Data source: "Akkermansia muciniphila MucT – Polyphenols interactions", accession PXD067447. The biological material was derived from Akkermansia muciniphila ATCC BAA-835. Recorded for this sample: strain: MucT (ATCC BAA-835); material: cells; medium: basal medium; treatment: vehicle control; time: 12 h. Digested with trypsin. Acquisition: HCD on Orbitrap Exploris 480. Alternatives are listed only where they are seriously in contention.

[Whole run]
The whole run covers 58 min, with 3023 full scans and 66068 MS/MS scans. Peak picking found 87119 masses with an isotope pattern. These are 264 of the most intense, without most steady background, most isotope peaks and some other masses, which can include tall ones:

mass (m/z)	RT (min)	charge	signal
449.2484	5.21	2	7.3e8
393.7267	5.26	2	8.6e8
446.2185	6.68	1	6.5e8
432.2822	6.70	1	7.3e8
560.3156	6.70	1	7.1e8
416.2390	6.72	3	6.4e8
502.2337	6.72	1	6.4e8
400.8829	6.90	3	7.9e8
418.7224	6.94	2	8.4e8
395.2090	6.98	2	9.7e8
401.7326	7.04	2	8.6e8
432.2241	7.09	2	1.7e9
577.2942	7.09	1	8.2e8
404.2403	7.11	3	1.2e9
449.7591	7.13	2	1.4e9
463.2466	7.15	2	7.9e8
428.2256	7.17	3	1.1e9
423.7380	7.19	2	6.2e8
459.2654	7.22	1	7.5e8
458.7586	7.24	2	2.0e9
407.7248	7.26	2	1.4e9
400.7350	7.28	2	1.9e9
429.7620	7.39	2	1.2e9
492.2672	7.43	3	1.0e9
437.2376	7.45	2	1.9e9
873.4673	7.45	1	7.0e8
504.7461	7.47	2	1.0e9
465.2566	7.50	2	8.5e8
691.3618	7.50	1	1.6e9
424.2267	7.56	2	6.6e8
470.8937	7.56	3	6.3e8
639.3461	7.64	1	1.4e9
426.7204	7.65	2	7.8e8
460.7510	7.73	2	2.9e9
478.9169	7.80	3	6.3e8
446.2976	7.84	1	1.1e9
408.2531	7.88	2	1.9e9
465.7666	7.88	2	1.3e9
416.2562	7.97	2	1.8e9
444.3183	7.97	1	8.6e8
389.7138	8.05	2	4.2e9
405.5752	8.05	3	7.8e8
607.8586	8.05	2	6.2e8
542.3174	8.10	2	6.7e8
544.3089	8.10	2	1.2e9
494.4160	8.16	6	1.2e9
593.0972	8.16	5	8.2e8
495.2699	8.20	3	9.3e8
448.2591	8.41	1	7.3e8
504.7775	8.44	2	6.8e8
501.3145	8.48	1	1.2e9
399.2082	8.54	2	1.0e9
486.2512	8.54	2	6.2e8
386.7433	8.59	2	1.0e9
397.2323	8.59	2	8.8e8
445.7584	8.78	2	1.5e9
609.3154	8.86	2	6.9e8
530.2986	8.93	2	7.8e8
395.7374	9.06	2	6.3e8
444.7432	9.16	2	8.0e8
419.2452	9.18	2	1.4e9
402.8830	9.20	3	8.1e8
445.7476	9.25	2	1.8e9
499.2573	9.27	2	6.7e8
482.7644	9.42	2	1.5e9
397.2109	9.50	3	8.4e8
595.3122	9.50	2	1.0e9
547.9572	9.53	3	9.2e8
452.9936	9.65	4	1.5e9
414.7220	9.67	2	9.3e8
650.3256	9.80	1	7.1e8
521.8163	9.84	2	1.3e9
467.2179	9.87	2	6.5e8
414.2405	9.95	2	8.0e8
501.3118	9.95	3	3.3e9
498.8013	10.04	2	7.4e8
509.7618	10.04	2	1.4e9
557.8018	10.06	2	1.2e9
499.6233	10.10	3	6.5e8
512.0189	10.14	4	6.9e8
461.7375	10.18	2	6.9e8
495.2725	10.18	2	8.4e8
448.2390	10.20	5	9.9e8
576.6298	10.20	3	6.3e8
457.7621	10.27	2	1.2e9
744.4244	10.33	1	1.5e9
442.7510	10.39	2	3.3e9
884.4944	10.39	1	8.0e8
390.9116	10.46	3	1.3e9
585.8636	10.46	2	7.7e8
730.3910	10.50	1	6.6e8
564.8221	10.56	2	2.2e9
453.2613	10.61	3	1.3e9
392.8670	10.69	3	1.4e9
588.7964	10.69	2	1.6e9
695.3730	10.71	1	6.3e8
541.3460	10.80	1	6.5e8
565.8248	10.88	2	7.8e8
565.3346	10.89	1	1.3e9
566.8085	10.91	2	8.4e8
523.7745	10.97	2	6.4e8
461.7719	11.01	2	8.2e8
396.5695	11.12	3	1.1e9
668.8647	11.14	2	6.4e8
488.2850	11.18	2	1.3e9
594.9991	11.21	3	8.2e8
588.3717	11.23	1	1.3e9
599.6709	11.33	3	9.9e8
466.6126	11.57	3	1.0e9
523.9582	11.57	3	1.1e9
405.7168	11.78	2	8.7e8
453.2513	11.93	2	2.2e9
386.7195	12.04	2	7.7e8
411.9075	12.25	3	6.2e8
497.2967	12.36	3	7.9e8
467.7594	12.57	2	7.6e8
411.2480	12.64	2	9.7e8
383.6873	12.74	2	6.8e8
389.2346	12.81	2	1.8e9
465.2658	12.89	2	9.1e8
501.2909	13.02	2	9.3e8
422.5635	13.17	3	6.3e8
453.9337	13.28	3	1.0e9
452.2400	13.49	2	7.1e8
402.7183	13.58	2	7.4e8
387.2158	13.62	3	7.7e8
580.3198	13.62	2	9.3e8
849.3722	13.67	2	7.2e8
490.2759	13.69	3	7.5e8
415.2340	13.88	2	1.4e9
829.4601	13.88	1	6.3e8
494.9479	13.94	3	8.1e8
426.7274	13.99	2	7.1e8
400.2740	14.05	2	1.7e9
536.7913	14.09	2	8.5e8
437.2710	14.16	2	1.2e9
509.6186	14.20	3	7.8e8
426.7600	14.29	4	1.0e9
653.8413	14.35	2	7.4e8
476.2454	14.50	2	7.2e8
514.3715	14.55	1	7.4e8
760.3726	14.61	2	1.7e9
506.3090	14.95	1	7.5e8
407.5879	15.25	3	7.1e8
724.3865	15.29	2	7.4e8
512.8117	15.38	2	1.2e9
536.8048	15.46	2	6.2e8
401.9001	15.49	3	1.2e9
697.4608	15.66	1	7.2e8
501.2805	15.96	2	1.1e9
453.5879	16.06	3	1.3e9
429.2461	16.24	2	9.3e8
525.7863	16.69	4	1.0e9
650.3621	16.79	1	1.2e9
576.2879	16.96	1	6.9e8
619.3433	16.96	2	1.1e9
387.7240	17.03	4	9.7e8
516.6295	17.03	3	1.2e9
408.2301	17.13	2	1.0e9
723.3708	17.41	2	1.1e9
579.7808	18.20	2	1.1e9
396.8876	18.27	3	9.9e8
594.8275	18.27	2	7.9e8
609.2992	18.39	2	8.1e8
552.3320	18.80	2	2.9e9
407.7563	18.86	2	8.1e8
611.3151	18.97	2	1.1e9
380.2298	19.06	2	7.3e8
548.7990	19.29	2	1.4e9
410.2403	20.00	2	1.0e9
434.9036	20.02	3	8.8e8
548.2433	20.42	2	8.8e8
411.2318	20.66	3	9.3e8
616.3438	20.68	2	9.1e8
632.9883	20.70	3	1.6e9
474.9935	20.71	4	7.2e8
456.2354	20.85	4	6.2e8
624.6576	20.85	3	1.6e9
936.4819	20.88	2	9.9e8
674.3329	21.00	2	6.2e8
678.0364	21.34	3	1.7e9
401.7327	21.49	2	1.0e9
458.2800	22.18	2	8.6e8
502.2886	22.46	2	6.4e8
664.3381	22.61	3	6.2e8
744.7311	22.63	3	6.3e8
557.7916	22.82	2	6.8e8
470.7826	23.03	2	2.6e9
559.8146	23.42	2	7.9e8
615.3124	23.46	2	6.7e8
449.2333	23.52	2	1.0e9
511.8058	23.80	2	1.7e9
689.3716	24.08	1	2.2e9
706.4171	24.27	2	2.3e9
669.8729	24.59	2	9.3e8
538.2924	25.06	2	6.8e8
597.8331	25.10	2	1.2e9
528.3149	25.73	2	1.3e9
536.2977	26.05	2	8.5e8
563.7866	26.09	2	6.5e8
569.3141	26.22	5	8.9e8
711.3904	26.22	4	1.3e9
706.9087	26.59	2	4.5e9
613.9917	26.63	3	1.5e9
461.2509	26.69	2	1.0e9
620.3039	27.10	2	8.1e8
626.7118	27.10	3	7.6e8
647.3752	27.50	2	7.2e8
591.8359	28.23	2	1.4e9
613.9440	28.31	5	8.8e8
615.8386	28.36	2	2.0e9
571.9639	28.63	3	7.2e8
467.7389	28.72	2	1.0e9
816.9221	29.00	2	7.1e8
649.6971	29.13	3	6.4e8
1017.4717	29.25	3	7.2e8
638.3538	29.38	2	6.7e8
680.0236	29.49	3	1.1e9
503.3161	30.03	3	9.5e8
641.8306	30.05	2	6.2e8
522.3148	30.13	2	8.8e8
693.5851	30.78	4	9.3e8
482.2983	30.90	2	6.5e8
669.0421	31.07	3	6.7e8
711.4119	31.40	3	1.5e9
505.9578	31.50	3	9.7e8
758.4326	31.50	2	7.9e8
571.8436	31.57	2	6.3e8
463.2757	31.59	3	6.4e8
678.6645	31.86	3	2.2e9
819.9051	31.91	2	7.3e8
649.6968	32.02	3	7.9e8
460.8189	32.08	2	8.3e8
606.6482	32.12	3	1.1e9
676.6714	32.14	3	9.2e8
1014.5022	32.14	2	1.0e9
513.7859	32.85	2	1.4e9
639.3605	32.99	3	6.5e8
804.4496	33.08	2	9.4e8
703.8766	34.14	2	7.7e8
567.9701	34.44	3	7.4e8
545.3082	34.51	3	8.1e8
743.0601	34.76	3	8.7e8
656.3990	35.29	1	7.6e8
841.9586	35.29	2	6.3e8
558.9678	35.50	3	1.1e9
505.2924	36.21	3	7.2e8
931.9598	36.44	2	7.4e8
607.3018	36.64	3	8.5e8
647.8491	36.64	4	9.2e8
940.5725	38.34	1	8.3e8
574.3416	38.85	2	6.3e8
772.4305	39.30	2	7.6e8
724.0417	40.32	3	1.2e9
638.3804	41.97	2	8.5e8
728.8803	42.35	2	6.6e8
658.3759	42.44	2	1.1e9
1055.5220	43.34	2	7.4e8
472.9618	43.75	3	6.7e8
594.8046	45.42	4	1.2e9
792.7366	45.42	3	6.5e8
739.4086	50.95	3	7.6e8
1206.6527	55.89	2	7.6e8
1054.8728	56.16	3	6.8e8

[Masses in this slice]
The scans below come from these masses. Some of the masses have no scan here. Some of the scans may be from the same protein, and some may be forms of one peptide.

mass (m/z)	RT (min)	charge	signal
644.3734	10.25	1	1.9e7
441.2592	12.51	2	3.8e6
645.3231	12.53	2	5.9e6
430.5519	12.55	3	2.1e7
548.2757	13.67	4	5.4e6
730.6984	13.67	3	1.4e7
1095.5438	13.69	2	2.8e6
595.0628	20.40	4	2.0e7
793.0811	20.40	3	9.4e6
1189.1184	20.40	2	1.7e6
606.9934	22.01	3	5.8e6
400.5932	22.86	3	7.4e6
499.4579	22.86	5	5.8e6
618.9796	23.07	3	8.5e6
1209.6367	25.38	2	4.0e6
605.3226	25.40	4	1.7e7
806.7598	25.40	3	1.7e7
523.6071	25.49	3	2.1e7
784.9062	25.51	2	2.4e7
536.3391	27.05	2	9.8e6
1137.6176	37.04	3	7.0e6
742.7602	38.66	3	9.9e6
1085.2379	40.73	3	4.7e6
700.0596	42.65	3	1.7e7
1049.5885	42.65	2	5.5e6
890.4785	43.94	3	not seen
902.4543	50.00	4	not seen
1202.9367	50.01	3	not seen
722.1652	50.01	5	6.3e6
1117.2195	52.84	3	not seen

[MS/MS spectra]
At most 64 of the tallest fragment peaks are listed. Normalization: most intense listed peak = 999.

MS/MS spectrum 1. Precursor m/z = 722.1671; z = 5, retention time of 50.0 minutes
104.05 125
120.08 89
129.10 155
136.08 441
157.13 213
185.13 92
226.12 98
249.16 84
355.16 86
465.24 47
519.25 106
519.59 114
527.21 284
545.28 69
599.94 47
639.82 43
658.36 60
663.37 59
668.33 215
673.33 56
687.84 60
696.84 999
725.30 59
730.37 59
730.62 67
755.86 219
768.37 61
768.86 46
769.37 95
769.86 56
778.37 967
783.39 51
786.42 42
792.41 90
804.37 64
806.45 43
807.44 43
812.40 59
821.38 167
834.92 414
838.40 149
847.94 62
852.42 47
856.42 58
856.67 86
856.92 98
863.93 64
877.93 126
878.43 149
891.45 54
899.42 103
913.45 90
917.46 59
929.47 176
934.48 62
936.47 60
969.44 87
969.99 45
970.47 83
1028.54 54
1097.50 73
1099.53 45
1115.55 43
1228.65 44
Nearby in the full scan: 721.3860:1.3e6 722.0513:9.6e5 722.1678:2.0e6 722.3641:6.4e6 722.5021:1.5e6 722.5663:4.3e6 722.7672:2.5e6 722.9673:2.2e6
Rank 1: ALPQEGDPTLMQKIGDMILYGGSYVHETASKEK
Conf.: 90%
Next best: n/a
Identified fragments:
imm(M) 104.05
y1-H2O 129.10
imm(Y) 136.08
a2 157.13
b2 185.13
int(PQ) 226.12
int(PQE) 355.16
y8++ 465.24
y14+++ 519.25
y14+++ M+1 519.59
int(PQEGD) 527.21
y11++ 639.82
y6 663.37
y12++ 668.33
y13-H2O++ 687.84
y13++ 696.84
y14-H2O++ 769.37
y14-NH3++ 769.86
y14++ 778.37
y7 792.41
y15++ 834.92
y16++ 891.45
b17++ 913.45
y8 929.47
b18++ 969.99
y9 1028.54

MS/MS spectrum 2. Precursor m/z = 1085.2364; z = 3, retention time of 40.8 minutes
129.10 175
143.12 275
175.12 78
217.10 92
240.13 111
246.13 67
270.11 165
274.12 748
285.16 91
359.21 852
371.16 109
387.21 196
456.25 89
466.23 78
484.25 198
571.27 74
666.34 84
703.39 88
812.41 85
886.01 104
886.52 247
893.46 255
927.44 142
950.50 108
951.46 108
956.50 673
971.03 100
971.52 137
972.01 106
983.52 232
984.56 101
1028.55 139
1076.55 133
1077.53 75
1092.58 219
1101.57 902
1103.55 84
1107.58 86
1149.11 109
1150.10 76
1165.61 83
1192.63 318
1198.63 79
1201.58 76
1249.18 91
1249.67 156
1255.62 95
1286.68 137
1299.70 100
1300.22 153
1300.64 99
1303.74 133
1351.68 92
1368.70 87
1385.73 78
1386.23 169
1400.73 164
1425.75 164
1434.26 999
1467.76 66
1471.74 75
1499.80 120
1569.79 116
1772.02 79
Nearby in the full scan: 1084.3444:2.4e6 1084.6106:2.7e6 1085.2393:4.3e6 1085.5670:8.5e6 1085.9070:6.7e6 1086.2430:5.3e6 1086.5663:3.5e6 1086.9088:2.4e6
Rank 1: LCGIPGDTLSIQDSQLIVNGKPATEWTIQR
Conf.: 99%
Next best: n/a
Identified fragments:
y1 175.12
b2 217.10
a3 246.13
int(PGD) 270.11
b3 274.12
a4 359.21
int(PGDT) 371.16
b4 387.21
int(PGDTLS) 571.27
y5 703.39
y17++ 971.03
y18++ 1028.55
y19++ 1092.58
y9 1101.57
y20++ 1149.11
y21++ 1192.63
b12 1198.63
y22++ 1249.18
y11 1286.68
y23++ 1299.70
y25++ 1385.73
y25++ M+1 1386.23
y12 1400.73
y26-NH3++ 1425.75
y26++ 1434.26
b28-NH3++ 1467.76
y13 1499.80
Likely co-fragmented peptide: GFPTVVFADASGKPFGGFVGGR/2 at m/z 1085.56, with y9 893.46, y12 1165.61, y14 1351.68, y16 1569.79

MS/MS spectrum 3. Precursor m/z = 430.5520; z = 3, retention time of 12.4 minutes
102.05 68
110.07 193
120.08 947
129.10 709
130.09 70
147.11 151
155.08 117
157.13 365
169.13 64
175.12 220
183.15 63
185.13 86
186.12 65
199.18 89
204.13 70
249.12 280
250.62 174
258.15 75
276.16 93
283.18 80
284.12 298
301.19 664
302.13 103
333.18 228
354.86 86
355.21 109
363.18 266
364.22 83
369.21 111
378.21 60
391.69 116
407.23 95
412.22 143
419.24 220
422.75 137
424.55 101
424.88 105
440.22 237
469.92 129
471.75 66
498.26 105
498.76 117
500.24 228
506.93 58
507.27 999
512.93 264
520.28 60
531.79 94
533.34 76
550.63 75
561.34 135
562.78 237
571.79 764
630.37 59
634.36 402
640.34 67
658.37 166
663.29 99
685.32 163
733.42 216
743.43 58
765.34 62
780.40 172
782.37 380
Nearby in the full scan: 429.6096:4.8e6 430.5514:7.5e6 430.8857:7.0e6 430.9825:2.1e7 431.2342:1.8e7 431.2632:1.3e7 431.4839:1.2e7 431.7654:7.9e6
Rank 1: FEAERHTPFR
Conf.: 99%
Next best: n/a
Identified fragments:
imm(E) 102.05
imm(H) 110.07
imm(F) 120.08
y1 175.12
a2 249.12
y6++ 407.23
y3 419.24
p-H2O+++ 424.55
p-H2O+++ M+1 424.88
y7++ 471.75
y8-H2O++ 498.26
y8-NH3++ 498.76
y8++ 507.27
y4 520.28
y9-H2O++ 562.78
y9++ 571.79
Likely co-fragmented peptide: KVYGIPGK/2 at m/z 431.26, with y1 147.11, y2 204.13, y3 301.19, b5 561.34, y6 634.36, y7 733.42

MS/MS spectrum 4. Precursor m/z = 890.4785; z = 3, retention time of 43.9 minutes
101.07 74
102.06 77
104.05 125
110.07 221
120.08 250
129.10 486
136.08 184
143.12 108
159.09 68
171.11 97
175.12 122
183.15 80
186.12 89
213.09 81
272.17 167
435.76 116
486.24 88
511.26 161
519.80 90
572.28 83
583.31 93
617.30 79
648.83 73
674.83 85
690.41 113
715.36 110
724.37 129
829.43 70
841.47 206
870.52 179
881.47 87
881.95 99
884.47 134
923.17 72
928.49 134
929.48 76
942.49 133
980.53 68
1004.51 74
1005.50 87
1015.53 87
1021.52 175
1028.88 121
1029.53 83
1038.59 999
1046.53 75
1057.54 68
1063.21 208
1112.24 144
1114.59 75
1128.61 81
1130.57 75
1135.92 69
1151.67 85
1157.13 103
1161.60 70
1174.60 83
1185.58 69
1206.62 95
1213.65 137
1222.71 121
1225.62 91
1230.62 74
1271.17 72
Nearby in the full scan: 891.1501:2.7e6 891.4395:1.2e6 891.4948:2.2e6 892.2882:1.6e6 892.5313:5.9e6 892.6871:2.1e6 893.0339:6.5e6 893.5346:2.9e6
Rank 1: VASGKPPYQPCGYVALPAPLSLLDGR
Conf.: 90%
Next best: n/a
Identified fragments:
imm(Q) 101.07
imm(Y) 136.08
a2 143.12
b2 171.11
y1 175.12
y8++ 435.76
int(PPYQ) 486.24
y10++ 519.80
b13++ 674.83
b14-H2O++ 715.36
b14++ 724.37
y8 870.52
p-H2O+++ 884.47
b9 928.49
y10 1038.59
y11 1151.67
b12 1185.58
y23++ 1206.62
y12 1222.71

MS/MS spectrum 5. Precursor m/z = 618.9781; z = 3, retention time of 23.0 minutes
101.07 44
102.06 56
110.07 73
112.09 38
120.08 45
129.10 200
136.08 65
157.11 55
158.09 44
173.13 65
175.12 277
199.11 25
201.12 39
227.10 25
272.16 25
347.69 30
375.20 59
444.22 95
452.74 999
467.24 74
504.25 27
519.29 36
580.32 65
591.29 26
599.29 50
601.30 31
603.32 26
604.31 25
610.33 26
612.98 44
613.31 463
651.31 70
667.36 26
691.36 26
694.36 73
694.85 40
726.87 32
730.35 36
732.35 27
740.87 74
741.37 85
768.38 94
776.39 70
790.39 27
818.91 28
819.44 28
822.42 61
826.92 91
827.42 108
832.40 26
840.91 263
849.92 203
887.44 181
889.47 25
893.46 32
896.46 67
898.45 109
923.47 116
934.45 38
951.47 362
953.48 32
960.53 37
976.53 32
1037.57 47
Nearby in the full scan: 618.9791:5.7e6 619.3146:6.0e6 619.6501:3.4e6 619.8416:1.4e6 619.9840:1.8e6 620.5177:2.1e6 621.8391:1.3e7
Rank 1: RYFLNQEPRFEAER
Conf.: 99%
Next best: n/a
Identified fragments:
imm(Q) 101.07
imm(E) 102.06
imm(R-NH3) 112.09
imm(F) 120.08
imm(Y) 136.08
y1-H2O 157.11
y1-NH3 158.09
y1 175.12
int(EP-CO) 199.11
int(EP) 227.10
b5++ 347.69
y3 375.20
y7-NH3++ 444.22
y7++ 452.74
b3 467.24
y4 504.25
b4 580.32
p-H2O+++ 612.98
p-NH3+++ 613.31
y5 651.31
b5 694.36
y11++ 694.85
int(PRFEAE) 730.35
b11-NH3++ 732.35
b11++ 740.87
b11++ M+1 741.37
y12++ 768.38
b12++ 776.39
y6-NH3 790.39
b6 822.42
b13-NH3++ 832.40
b13++ 840.91
y13++ 849.92
y7-NH3 887.44
a7 923.47
b7-NH3 934.45
b7 951.47

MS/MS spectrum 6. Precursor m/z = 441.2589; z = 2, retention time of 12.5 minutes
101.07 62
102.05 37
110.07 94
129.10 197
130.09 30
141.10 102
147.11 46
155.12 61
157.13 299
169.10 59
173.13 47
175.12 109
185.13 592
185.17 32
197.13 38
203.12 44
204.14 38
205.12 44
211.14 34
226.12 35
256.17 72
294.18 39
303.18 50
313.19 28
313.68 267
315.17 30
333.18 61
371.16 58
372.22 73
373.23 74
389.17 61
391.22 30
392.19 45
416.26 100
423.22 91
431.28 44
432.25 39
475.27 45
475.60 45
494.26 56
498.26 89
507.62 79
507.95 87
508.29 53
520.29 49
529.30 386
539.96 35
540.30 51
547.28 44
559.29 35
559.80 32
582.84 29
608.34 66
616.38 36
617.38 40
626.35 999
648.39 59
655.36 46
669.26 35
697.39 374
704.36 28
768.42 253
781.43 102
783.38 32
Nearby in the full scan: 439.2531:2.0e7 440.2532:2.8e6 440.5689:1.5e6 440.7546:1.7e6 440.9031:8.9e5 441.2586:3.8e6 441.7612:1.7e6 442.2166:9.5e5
Rank 1: IAAPPVEGK
Conf.: 99%
Next best: n/a
Identified fragments:
imm(E) 102.05
y1-H2O 129.10
y1-NH3 130.09
int(AP-CO) 141.10
y1 147.11
a2 157.13
int(AP) 169.10
b2 185.13
int(PV) 197.13
y2 204.14
b3 256.17
int(PPV) 294.18
y6++ 313.68
y3-H2O 315.17
y3 333.18
int(PPVE) 423.22
y4 432.25
y5 529.30
y6-H2O 608.34
y6 626.35
y7 697.39
y8 768.42

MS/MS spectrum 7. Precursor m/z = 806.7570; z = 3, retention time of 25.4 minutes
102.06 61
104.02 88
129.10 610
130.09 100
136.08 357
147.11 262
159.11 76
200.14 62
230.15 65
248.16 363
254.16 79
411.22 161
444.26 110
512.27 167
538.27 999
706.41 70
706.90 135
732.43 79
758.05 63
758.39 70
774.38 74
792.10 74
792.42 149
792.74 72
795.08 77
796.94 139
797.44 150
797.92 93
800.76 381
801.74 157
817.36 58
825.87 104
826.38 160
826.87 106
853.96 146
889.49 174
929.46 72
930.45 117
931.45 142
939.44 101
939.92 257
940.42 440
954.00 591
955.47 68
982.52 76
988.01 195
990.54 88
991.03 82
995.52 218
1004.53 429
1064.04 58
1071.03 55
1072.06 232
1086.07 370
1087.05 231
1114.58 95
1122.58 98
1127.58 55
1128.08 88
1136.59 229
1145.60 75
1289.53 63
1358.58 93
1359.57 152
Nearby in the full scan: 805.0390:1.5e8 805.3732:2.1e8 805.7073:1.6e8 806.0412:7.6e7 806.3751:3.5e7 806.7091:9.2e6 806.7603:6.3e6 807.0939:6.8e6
Rank 1: SVTRPPLSREQVLENAETYTK
Conf.: 90%
Next best: n/a
Identified fragments:
imm(E) 102.06
y1-H2O 129.10
y1-NH3 130.09
imm(Y) 136.08
y1 147.11
a2 159.11
y2-H2O 230.15
y2 248.16
int(RP) 254.16
y3 411.22
b4 444.26
y4 512.27
b13++ 732.43
b14++ 796.94
b14++ M+1 797.44
p-H2O+++ 800.76
b15++ 853.96
b16++ 889.49
b17++ 954.00
y17++ 988.01
b18-H2O++ 995.52
b18++ 1004.53
b19++ 1086.07
b20-H2O++ 1127.58
b20-NH3++ 1128.08
b20++ 1136.59

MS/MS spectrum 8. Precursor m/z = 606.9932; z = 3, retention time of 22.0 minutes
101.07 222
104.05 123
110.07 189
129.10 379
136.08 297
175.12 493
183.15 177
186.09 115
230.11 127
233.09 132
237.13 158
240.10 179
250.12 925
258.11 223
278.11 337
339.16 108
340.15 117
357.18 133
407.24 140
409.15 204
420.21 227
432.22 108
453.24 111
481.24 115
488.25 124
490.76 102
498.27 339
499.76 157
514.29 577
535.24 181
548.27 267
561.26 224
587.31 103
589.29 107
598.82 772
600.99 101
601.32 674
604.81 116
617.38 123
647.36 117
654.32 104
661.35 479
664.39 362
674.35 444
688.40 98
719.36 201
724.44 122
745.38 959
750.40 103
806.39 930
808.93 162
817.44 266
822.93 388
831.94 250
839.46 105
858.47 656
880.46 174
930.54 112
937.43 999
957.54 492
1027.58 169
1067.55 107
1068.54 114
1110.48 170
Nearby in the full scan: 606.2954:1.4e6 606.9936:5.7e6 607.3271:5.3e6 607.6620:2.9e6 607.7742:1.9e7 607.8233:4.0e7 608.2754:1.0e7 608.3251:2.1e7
Rank 1: RYINYNRDLLPPER
Conf.: 99%
Next best: n/a
Identified fragments:
imm(Y) 136.08
y1 175.12
y4-NH3 481.24
b7++ 490.76
y4 498.27
b8++ 548.27
p-H2O+++ 600.99
p-NH3+++ 601.32
b9++ 604.81
b10++ 661.35
y6 724.44
y12++ 750.40
b6-H2O 806.39
b13++ 822.93
y13++ 831.94
y7 839.46
Likely co-fragmented peptide: QEVIALEQER/2 at m/z 607.82, with b2 258.11, b3 357.18, y3 432.22, y4 561.26, y5 674.35, y6 745.38, y7 858.47, y8 957.54

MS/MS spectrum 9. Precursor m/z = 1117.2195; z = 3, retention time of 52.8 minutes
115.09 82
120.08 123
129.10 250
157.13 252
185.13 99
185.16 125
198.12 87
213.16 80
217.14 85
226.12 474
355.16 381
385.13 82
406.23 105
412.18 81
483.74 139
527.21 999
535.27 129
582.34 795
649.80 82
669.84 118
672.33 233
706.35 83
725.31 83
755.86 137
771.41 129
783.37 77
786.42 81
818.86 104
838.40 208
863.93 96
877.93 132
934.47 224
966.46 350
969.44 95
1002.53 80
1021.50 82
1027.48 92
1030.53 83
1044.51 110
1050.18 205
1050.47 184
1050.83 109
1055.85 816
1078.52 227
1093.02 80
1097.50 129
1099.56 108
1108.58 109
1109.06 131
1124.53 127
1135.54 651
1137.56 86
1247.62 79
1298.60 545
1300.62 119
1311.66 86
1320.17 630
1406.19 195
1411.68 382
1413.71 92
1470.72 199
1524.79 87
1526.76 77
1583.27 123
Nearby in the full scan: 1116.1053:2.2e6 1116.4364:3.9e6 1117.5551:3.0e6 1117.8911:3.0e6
Relative to scan 1, this peptide measures about 257.16 Da lighter. Shared peaks include that scan's b2. Shifted by that mass, divided by the ion's charge: that scan's y14++ to 649.80 (y12++ here), y15++ to 706.35 (y13++ here).
Rank 1: ALPQEGDPTLMQKIGDMILYGGSYVHETASK
Conf.: 99%
Next best: n/a
Identified fragments:
y1-H2O 129.10
a2 157.13
b2 185.13
int(PQE) 355.16
y4 406.23
int(PQEG) 412.18
int(PQEGD) 527.21
y5 535.27
y12++ 649.80
y6 672.33
y13++ 706.35
y7 771.41
y8 934.47
y9 1021.50
y29+++ 1055.85
y10 1078.52
b20-NH3++ 1099.56
y11 1135.54
y12 1298.60
y24-NH3++ 1311.66
y24++ 1320.17
y26++ 1406.19
y13 1411.68
y27++ 1470.72
y14 1524.79
y29++ 1583.27

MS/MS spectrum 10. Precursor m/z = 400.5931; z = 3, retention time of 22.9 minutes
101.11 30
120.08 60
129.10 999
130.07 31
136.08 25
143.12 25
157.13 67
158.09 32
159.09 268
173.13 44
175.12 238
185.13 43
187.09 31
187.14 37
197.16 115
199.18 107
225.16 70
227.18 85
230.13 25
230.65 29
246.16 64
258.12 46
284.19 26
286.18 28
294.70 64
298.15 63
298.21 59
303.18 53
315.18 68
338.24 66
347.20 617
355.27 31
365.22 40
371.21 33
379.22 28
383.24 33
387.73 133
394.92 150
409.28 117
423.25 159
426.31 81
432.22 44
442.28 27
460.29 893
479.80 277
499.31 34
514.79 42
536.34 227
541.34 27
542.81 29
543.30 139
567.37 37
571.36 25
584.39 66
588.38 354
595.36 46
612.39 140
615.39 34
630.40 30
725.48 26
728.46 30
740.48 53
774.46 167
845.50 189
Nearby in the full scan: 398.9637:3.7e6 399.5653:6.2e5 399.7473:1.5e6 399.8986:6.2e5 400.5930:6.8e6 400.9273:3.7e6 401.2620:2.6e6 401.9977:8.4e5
Rank 1: KLLAWKITAR
Conf.: 99%
Next best: n/a
Identified fragments:
a1 101.11
int(LA-CO) 157.13
y1-NH3 158.09
imm(W) 159.09
y1 175.12
int(LA) 185.13
int(LL-CO) 199.18
b2-NH3 225.16
int(LL) 227.18
int(AW-CO) 230.13
y4++ 230.65
y2 246.16
int(AW) 258.12
y5-NH3++ 286.18
y5++ 294.70
int(LLA) 298.21
int(WK) 315.18
b3-NH3 338.24
y3 347.20
b3 355.27
y6-NH3++ 379.22
y6++ 387.73
p-NH3+++ 394.92
b4-NH3 409.28
y7++ 423.25
b4 426.31
y4-H2O 442.28
y4 460.29
y8++ 479.80
y9++ 536.34
a5 584.39
y5 588.38
b5-NH3 595.36
b5 612.39
b6 740.48
y6 774.46
y7 845.50

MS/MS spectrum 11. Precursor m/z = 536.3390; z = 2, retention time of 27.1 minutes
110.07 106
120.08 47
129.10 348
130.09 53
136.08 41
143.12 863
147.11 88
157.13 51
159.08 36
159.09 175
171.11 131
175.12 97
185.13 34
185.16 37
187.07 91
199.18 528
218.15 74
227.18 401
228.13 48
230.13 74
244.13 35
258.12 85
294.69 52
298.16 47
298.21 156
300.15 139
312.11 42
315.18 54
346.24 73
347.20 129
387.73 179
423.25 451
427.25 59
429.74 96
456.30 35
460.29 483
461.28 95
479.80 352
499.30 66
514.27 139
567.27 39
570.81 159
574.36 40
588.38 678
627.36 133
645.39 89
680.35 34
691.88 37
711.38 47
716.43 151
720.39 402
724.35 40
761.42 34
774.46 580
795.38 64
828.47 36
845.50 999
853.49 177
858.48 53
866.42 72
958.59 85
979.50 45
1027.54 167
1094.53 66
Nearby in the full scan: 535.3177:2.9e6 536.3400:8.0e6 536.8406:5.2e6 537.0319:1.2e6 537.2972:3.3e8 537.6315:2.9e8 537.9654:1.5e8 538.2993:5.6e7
Against scan 10, this peptide measures about 128.09 Da lighter. Recurring here: that scan's y4, y5, y5++, y6, y6++, y7, y7++ and y8++. Moved by the same mass: that scan's b3 to 227.18 (b2 here), b4 to 298.21 (b3 here).
Rank 1: LLAWKITAR
Conf.: 99%
Next best: n/a
Identified fragments:
int(LA-CO) 157.13
imm(W) 159.09
y1 175.12
int(LA) 185.13
a2 199.18
b2 227.18
int(AW-CO) 230.13
int(AW) 258.12
y5++ 294.69
b3 298.21
int(WK) 315.18
y3 347.20
y6++ 387.73
y7++ 423.25
y4 460.29
y8++ 479.80
y5 588.38
y6 774.46
y7-NH3 828.47
y7 845.50
y8 958.59

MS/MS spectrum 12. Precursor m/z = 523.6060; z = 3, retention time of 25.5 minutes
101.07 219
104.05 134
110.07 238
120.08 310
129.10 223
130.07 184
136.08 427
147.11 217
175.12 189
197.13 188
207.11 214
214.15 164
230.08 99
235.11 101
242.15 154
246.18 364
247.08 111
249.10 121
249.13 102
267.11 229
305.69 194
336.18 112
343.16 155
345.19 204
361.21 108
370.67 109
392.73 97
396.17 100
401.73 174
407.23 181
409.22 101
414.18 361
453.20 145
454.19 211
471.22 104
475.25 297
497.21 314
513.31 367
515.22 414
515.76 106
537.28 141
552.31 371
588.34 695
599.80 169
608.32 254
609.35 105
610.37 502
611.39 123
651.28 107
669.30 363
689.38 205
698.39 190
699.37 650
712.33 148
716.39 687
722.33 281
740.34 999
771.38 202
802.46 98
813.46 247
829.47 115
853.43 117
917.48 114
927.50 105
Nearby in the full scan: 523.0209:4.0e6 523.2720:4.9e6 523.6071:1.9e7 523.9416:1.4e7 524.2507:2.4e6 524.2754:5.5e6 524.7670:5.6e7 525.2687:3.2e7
Rank 1: EHFTPGAIQLNDVK
Conf.: 99%
Next best: n/a
Identified fragments:
imm(Q) 101.07
imm(H) 110.07
imm(F) 120.08
y1-H2O 129.10
y1 147.11
int(IQ-CO) 214.15
int(ND) 230.08
int(IQ) 242.15
y2 246.18
b2-H2O 249.10
b2 267.11
int(LND) 343.16
y3 361.21
b7++ 370.67
b3-H2O 396.17
b3 414.18
y4 475.25
b4-H2O 497.21
b4 515.22
y5 588.34
b6 669.30
y6-H2O 698.39
y6-NH3 699.37
y6 716.39
b7-H2O 722.33
b7 740.34
y7 829.47
b8 853.43

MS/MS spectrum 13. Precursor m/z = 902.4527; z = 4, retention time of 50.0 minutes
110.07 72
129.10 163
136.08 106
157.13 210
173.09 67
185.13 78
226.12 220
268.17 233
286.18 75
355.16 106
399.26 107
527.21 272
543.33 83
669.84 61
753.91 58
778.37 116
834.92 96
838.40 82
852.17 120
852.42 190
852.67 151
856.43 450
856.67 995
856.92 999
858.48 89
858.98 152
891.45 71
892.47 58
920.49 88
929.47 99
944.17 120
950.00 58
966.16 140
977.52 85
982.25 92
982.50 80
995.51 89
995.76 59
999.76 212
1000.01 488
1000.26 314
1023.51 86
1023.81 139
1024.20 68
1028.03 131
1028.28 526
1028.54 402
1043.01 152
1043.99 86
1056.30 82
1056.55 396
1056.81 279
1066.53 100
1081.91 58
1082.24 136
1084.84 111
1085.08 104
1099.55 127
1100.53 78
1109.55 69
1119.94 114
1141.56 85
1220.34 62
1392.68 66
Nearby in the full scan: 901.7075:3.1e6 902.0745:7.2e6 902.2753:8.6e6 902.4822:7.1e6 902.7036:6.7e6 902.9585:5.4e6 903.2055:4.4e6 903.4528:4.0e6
The same neutral mass as scan 1, at another charge and at about the same time. Shared peaks include that scan's b2, y8, y9, y14++, y15++ and y16++.
Rank 1: ALPQEGDPTLMQKIGDMILYGGSYVHETASKEK
Conf.: 90%
Next best: n/a
Identified fragments:
imm(H) 110.07
y1-H2O 129.10
imm(Y) 136.08
a2 157.13
b2 185.13
y14++ 778.37
y15++ 834.92
y31++++ 856.43
y31++++ M+1 856.67
y31++++ M+2 856.92
y16++ 891.45
y8 929.47
y26+++ 966.16
y28+++ 1023.51
y9 1028.54
y19++ 1043.01
y29+++ 1066.53
y20++ 1099.55
y31+++ 1141.56
y13 1392.68

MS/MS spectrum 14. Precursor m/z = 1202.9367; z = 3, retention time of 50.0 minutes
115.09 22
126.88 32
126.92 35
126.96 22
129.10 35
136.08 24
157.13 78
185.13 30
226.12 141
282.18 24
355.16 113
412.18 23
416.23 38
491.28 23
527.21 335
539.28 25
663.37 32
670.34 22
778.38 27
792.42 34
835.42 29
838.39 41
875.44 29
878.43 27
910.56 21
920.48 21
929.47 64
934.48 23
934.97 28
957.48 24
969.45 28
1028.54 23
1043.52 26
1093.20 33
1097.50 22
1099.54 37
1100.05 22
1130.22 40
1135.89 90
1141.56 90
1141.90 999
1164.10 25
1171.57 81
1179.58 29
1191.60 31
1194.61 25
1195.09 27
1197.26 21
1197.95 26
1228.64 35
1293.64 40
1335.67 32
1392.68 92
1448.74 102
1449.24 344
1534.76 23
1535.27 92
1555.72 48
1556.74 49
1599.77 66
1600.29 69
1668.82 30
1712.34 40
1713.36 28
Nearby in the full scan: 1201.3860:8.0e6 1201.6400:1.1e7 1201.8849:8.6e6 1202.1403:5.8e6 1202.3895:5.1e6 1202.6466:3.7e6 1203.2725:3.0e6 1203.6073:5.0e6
Same neutral mass as scan 13, at another charge and at about the same time. The peaks in common include that scan's b2, y8, y9, y13, y14++, y20++ and y31+++.
Rank 1: ALPQEGDPTLMQKIGDMILYGGSYVHETASKEK
Conf.: 90%
Next best: n/a
Identified fragments:
y1-H2O 129.10
imm(Y) 136.08
a2 157.13
b2 185.13
b3 282.18
y4 491.28
b5 539.28
y6 663.37
y14++ 778.38
y7 792.42
y8 929.47
y9 1028.54
y20++ 1099.54
y31+++ 1141.56
y10 1191.60
p-NH3+++ 1197.26
y12 1335.67
y13 1392.68
y26++ 1448.74
y26++ M+1 1449.24
y28++ 1534.76
y14 1555.72
y15 1668.82

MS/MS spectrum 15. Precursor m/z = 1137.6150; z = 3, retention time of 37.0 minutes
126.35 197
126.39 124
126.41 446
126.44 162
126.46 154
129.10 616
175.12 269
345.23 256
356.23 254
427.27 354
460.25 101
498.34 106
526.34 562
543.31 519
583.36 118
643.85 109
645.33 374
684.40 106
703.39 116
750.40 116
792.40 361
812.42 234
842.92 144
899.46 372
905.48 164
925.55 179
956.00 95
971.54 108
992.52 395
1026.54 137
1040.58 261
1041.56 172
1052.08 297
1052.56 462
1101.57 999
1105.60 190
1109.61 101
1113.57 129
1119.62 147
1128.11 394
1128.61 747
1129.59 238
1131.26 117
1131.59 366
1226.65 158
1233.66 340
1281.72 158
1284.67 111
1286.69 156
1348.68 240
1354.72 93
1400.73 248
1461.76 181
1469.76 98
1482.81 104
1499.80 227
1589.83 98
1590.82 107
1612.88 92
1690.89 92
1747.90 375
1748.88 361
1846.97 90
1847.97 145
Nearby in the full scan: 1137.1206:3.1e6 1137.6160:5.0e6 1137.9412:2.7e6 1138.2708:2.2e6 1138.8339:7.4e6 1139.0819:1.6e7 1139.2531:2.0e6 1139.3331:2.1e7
Rank 1: RLCGIPGDTLSIQDSQLIVNGKPATEWTIQR selected as M+1
Conf.: 90%
Next best: n/a
Identified fragments:
y1 175.12
b5 543.31
y11++ 643.85
y5 703.39
y13++ 750.40
b16++ 842.92
b17++ 899.46
b18++ 956.00
b10 1026.54
y9 1101.57
b11 1113.57
p-H2O+++ 1131.26
p-NH3+++ 1131.59
b12 1226.65
y11 1286.69
b13 1354.72
y12 1400.73
y13 1499.80
y14 1612.88

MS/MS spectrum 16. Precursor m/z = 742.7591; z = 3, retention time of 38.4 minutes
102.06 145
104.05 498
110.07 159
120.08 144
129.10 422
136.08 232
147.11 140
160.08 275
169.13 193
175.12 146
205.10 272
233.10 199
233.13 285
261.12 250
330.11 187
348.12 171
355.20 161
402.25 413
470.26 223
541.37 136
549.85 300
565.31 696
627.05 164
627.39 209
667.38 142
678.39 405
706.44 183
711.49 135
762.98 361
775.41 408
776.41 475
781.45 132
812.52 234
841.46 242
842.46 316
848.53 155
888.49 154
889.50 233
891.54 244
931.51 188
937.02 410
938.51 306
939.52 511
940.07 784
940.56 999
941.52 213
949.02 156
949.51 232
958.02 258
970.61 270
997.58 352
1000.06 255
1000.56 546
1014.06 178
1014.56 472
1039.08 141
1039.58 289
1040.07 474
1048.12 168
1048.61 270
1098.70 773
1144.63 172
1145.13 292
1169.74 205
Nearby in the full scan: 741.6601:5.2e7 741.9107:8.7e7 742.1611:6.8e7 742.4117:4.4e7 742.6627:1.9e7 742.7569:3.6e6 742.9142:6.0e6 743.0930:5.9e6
Rank 1: MTDPSAVLELAPGSILRLSKK
Conf.: 99%
Next best: n/a
Identified fragments:
imm(E) 102.06
imm(M) 104.05
y1-H2O 129.10
y1 147.11
a2 205.10
b2 233.10
b3-H2O 330.11
b3 348.12
int(PSAV) 355.20
y10++ 549.85
y18+++ 627.05
y18+++ M+1 627.39
y13++ 706.44
y14++ 762.98
y15++ 812.52
y17++ 891.54
y18++ 940.07
y19++ 997.58
y20++ 1048.12
y20++ M+1 1048.61
y10 1098.70
y11 1169.74
Likely co-fragmented peptide: ARLFGTEIPNEKRIEASLPYIYGIGR/4 at m/z 741.66, with y1 175.12, y4 402.25, y5 565.31, y6 678.39, b7 775.41, y7 841.46, b8 888.49, y8 938.51

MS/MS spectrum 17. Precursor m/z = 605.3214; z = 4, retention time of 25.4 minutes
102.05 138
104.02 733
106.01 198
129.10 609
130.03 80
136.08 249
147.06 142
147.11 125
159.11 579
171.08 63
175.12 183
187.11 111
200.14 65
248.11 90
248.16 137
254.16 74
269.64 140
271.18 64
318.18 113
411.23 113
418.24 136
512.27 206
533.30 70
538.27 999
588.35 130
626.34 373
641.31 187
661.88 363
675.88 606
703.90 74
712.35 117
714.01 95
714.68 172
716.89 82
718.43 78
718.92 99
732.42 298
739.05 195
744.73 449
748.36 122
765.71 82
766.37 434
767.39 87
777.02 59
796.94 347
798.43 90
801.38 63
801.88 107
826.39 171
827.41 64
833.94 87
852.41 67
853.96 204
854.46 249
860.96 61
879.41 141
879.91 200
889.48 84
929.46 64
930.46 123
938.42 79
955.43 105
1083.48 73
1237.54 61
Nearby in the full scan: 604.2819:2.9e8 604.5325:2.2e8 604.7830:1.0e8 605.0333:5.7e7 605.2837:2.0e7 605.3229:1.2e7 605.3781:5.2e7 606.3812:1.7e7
Same neutral mass as scan 7, in a different charge state and at about the same time. The peaks in common include scan 7's b13++, b14++, b15++, b16++, y1, y2, y3 and y4.
Rank 1: SVTRPPLSREQVLENAETYTK
Conf.: 99%
Next best: n/a
Identified fragments:
imm(E) 102.05
y1-H2O 129.10
imm(Y) 136.08
y1 147.11
a2 159.11
b2 187.11
y2 248.16
y3 411.23
y4 512.27
b11++ 626.34
y5 641.31
b12++ 675.88
y6 712.35
b13++ 732.42
y19+++ 744.73
b14++ 796.94
y7 826.39
b15++ 853.96
b15++ M+1 854.46
b16++ 889.48
y8 955.43

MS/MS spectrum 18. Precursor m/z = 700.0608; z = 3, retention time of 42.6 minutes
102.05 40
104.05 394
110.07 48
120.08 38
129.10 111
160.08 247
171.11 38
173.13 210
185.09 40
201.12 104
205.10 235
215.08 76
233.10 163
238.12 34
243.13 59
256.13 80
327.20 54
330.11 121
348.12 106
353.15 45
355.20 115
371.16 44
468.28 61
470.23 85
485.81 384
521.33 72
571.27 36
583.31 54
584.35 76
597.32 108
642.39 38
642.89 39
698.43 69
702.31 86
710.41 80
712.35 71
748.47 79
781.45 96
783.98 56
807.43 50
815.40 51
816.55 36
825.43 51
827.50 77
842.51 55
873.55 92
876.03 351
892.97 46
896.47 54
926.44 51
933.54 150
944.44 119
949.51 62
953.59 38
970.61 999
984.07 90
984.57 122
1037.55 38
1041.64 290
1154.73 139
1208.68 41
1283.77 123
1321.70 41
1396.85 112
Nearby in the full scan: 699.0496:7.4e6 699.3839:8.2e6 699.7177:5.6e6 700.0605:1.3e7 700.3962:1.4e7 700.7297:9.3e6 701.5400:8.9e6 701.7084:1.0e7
Compared with scan 16, this peptide measures about 128.09 Da lighter. Shared peaks include scan 16's b2 and b3. Shifted by that mass, divided by the ion's charge: that scan's y10 to 970.61 (y9 here), y10++ to 485.81 (y9++ here), y11 to 1041.64 (y10 here), y13++ to 642.39 (y12++ here), y15++ to 748.47 (y14++ here).
Rank 1: MTDPSAVLELAPGSILRLSK
Conf.: 99%
Next best: n/a
Identified fragments:
imm(E) 102.05
imm(M) 104.05
y1-H2O 129.10
int(AV) 171.11
int(SI-CO) 173.13
int(PS) 185.09
int(SI) 201.12
a2 205.10
b2-H2O 215.08
b2 233.10
int(PSA-H2O) 238.12
int(LE) 243.13
int(PSA) 256.13
b3-H2O 330.11
b3 348.12
int(PSAV) 355.20
int(DPSA) 371.16
int(PSAVL) 468.28
y9++ 485.81
y10++ 521.33
y17+++ 584.35
int(PSAVLE) 597.32
y12++ 642.39
y12++ M+1 642.89
b7 702.31
y14++ 748.47
y15++ 783.98
b8 815.40
y16++ 827.50
y8 873.55
y17++ 876.03
y18++ 933.54
b9 944.44
y9 970.61
y19++ 984.07
y19++ M+1 984.57
y10 1041.64
y11 1154.73
y12 1283.77
y13 1396.85

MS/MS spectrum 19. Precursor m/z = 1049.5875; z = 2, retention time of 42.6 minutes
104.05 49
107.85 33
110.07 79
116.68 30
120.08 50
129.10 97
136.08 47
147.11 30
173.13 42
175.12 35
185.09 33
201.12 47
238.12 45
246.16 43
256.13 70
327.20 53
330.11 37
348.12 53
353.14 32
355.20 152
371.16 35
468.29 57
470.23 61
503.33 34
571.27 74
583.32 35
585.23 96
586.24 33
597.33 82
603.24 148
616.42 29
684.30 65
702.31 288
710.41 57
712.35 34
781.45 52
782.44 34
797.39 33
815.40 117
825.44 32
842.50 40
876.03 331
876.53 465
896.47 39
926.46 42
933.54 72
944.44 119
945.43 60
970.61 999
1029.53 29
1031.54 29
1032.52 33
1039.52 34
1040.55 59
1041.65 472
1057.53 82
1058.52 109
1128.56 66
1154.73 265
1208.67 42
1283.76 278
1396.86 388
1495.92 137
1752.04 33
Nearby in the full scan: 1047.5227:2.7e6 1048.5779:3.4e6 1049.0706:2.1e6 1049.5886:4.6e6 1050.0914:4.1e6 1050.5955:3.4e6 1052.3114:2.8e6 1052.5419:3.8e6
Same neutral mass as scan 18, in a different charge state and at about the same time. Recurring here: that scan's b9, y9, y10, y11, y12, y13, y17++ and y18++.
Rank 1: MTDPSAVLELAPGSILRLSK
Conf.: 99%
Next best: n/a
Identified fragments:
imm(M) 104.05
y1-H2O 129.10
y1 147.11
int(SI-CO) 173.13
int(PS) 185.09
int(SI) 201.12
int(PSA-H2O) 238.12
int(PSA) 256.13
b3-H2O 330.11
b3 348.12
int(PSAV) 355.20
int(DPSA) 371.16
int(PSAVL) 468.29
y4 503.33
b6-H2O 585.23
int(PSAVLE) 597.33
b6 603.24
y5 616.42
b7-H2O 684.30
b7 702.31
b8-H2O 797.39
b8 815.40
y17++ 876.03
y17++ M+1 876.53
y18++ 933.54
b9 944.44
y9 970.61
a10 1029.53
b10-H2O 1039.52
y10 1041.65
b10 1057.53
b11 1128.56
y11 1154.73
y12 1283.76
y13 1396.86
y14 1495.92

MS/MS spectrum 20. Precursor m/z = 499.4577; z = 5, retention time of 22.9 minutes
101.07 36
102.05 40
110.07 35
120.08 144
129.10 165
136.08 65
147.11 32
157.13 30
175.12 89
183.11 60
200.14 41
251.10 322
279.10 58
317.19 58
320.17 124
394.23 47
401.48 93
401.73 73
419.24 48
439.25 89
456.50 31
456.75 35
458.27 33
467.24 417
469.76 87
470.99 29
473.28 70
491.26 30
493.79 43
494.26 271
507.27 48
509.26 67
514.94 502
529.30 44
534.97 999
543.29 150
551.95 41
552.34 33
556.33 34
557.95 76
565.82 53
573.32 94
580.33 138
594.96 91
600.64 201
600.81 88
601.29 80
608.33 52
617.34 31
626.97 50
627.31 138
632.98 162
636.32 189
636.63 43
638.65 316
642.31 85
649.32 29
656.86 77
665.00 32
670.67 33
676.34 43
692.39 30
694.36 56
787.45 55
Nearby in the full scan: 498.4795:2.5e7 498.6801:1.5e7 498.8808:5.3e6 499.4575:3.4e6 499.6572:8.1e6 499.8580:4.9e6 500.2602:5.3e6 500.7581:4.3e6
Against scan 5, the neutral mass is about 638.34 Da heavier. Recurring here: scan 5's b3, b4, b5 and y1.
Rank 1: RYFLNQEPRFEAERHTPFR
Conf.: 99%
Next best: n/a
Identified fragments:
imm(Q) 101.07
imm(E) 102.05
imm(H) 110.07
imm(F) 120.08
imm(Y) 136.08
y1 175.12
b2 320.17
y3 419.24
a3 439.25
b3 467.24
y8++ 507.27
y12+++ 514.94
y13+++ 557.95
b4 580.33
y14+++ 600.64
y10-H2O++ 636.32
y15+++ 638.65
b10++ 676.34
b5 694.36

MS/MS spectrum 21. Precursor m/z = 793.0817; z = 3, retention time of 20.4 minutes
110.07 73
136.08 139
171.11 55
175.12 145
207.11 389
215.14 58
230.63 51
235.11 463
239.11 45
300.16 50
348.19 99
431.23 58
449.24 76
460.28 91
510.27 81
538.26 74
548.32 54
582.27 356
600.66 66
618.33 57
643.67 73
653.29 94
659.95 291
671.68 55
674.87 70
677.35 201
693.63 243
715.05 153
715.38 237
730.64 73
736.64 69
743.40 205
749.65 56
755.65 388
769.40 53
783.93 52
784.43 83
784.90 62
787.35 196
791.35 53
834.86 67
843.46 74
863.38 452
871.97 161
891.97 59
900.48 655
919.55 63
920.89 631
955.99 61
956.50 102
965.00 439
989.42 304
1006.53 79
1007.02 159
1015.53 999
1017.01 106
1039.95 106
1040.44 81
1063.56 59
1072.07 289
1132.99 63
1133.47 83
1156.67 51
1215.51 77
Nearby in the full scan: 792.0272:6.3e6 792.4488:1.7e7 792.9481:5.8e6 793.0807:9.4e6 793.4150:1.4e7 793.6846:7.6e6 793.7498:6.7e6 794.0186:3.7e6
Rank 1: AYITEGGTVHLSNDSKRPYLR
Conf.: 99%
Next best: n/a
Identified fragments:
imm(H) 110.07
imm(Y) 136.08
y1 175.12
a2 207.11
int(IT) 215.14
b2 235.11
b3 348.19
b4-H2O 431.23
b4 449.24
y7++ 460.28
y4 548.32
y10++ 618.33
y11++ 674.87
y18+++ 677.35
y19+++ 715.05
y19+++ M+1 715.38
y12++ 743.40
y20+++ 769.40
y13-H2O++ 783.93
y13-NH3++ 784.43
y14++ 843.46
y15++ 871.97
y16-NH3++ 891.97
y16++ 900.48
y7 919.55
y17-H2O++ 955.99
y17-NH3++ 956.50
y17++ 965.00
y18-H2O++ 1006.53
y18-NH3++ 1007.02
y18++ 1015.53
y19-NH3++ 1063.56
y19++ 1072.07
Likely co-fragmented peptide: IGETHDGSTTTDWMEQERER/3 at m/z 793.35, with b2 171.11, b3 300.16, b5 538.26, b6 653.29, b12 1215.51

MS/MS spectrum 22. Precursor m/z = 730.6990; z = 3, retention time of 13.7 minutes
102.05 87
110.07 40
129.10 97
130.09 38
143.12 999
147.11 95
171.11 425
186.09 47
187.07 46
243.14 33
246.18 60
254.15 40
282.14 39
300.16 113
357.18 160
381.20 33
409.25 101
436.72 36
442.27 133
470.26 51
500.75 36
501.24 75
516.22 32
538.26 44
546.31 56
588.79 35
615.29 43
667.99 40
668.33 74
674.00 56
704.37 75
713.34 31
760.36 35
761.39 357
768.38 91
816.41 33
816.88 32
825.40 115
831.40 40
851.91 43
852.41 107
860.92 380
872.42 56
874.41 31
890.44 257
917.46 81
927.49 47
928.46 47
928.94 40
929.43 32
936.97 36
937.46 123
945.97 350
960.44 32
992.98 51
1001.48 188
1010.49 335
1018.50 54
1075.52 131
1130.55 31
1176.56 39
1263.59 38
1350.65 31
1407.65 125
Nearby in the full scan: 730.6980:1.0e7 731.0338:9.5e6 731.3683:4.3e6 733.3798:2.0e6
Rank 1: GIEGIANKGSSTGQEGGTHYVK
Conf.: 99%
Next best: n/a
Identified fragments:
imm(E) 102.05
imm(H) 110.07
y1-H2O 129.10
y1-NH3 130.09
a2 143.12
y1 147.11
b2 171.11
int(AN) 186.09
int(EG) 187.07
int(NK) 243.14
y2 246.18
b3-H2O 282.14
b3 300.16
b4 357.18
y7++ 381.20
y3 409.25
y8-H2O++ 436.72
a5 442.27
b5 470.26
y9-H2O++ 500.75
y9-NH3++ 501.24
y10++ 538.26
y4 546.31
y11++ 588.79
y20+++ 674.00
y6 704.37
y7 761.39
y15++ 768.38
y16-NH3++ 816.88
y16++ 825.40
y17-H2O++ 851.91
y17-NH3++ 852.41
y17++ 860.92
y8-H2O 872.42
y8 890.44
y18++ 917.46
b10 927.49
y19-H2O++ 936.97
y19-NH3++ 937.46
y19++ 945.97
y20++ 1010.49
y9 1018.50
y10 1075.52
y11 1176.56
y12 1263.59
y14 1407.65

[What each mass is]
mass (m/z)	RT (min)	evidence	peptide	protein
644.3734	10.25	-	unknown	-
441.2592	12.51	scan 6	IAAPPVEGK	UPF0235 protein Amuc_1458 (B2UL07)
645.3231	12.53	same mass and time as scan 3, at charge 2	FEAERHTPFR	Signal peptidase I (B2UL14)
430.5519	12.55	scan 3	FEAERHTPFR	Signal peptidase I (B2UL14)
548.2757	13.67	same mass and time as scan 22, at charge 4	GIEGIANKGSSTGQEGGTHYVK	Signal peptidase I (B2UL14)
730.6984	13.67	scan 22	GIEGIANKGSSTGQEGGTHYVK	Signal peptidase I (B2UL14)
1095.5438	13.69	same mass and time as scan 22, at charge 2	GIEGIANKGSSTGQEGGTHYVK	Signal peptidase I (B2UL14)
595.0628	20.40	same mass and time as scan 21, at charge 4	AYITEGGTVHLSNDSKRPYLR	Signal peptidase I (B2UL14)
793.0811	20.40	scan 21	AYITEGGTVHLSNDSKRPYLR	Signal peptidase I (B2UL14)
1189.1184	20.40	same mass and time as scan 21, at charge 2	AYITEGGTVHLSNDSKRPYLR	Signal peptidase I (B2UL14)
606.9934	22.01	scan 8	RYINYNRDLLPPER	Signal peptidase I (B2UL14)
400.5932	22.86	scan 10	KLLAWKITAR	Tyrosine--tRNA ligase (B2ULU0)
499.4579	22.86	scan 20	RYFLNQEPRFEAERHTPFR	Signal peptidase I (B2UL14)
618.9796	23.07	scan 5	RYFLNQEPRFEAER	Signal peptidase I (B2UL14)
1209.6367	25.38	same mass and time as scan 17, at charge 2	SVTRPPLSREQVLENAETYTK	Tyrosine--tRNA ligase (B2ULU0)
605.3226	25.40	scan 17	SVTRPPLSREQVLENAETYTK	Tyrosine--tRNA ligase (B2ULU0)
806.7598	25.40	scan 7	SVTRPPLSREQVLENAETYTK	Tyrosine--tRNA ligase (B2ULU0)
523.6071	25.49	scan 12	EHFTPGAIQLNDVK	Tyrosine--tRNA ligase (B2ULU0)
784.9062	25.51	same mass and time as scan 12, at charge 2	EHFTPGAIQLNDVK	Tyrosine--tRNA ligase (B2ULU0)
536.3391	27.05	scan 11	LLAWKITAR	Tyrosine--tRNA ligase (B2ULU0)
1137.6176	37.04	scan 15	RLCGIPGDTLSIQDSQLIVNGKPATEWTIQR selected as M+1	Signal peptidase I (B2UL14)
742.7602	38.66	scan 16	MTDPSAVLELAPGSILRLSKK	Tyrosine--tRNA ligase (B2ULU0)
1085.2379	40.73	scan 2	LCGIPGDTLSIQDSQLIVNGKPATEWTIQR	Signal peptidase I (B2UL14)
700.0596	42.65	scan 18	MTDPSAVLELAPGSILRLSK	Tyrosine--tRNA ligase (B2ULU0)
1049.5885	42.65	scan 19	MTDPSAVLELAPGSILRLSK	Tyrosine--tRNA ligase (B2ULU0)
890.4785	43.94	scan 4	VASGKPPYQPCGYVALPAPLSLLDGR	Signal peptidase I (B2UL14)
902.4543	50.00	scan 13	ALPQEGDPTLMQKIGDMILYGGSYVHETASKEK	Signal peptidase I (B2UL14)
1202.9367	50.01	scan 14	ALPQEGDPTLMQKIGDMILYGGSYVHETASKEK	Signal peptidase I (B2UL14)
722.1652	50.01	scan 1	ALPQEGDPTLMQKIGDMILYGGSYVHETASKEK	Signal peptidase I (B2UL14)
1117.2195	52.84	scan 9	ALPQEGDPTLMQKIGDMILYGGSYVHETASK	Signal peptidase I (B2UL14)

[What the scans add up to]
- Scans 1, 2, 3, 4, 5, 8, 9, 13, 14, 15, 20, 21 and 22: 11 peptides of Signal peptidase I (Amuc_1465, B2UL14). These scans cover residues 55-68, 154-186, 224-242 and 285-384 of its 431 residues.
- Scans 7, 10, 11, 12, 16, 17, 18 and 19: 6 peptides of Tyrosine--tRNA ligase (Amuc_0140, B2ULU0). These scans cover residues 85-105, 278-287 and 353-387 of its 393 residues.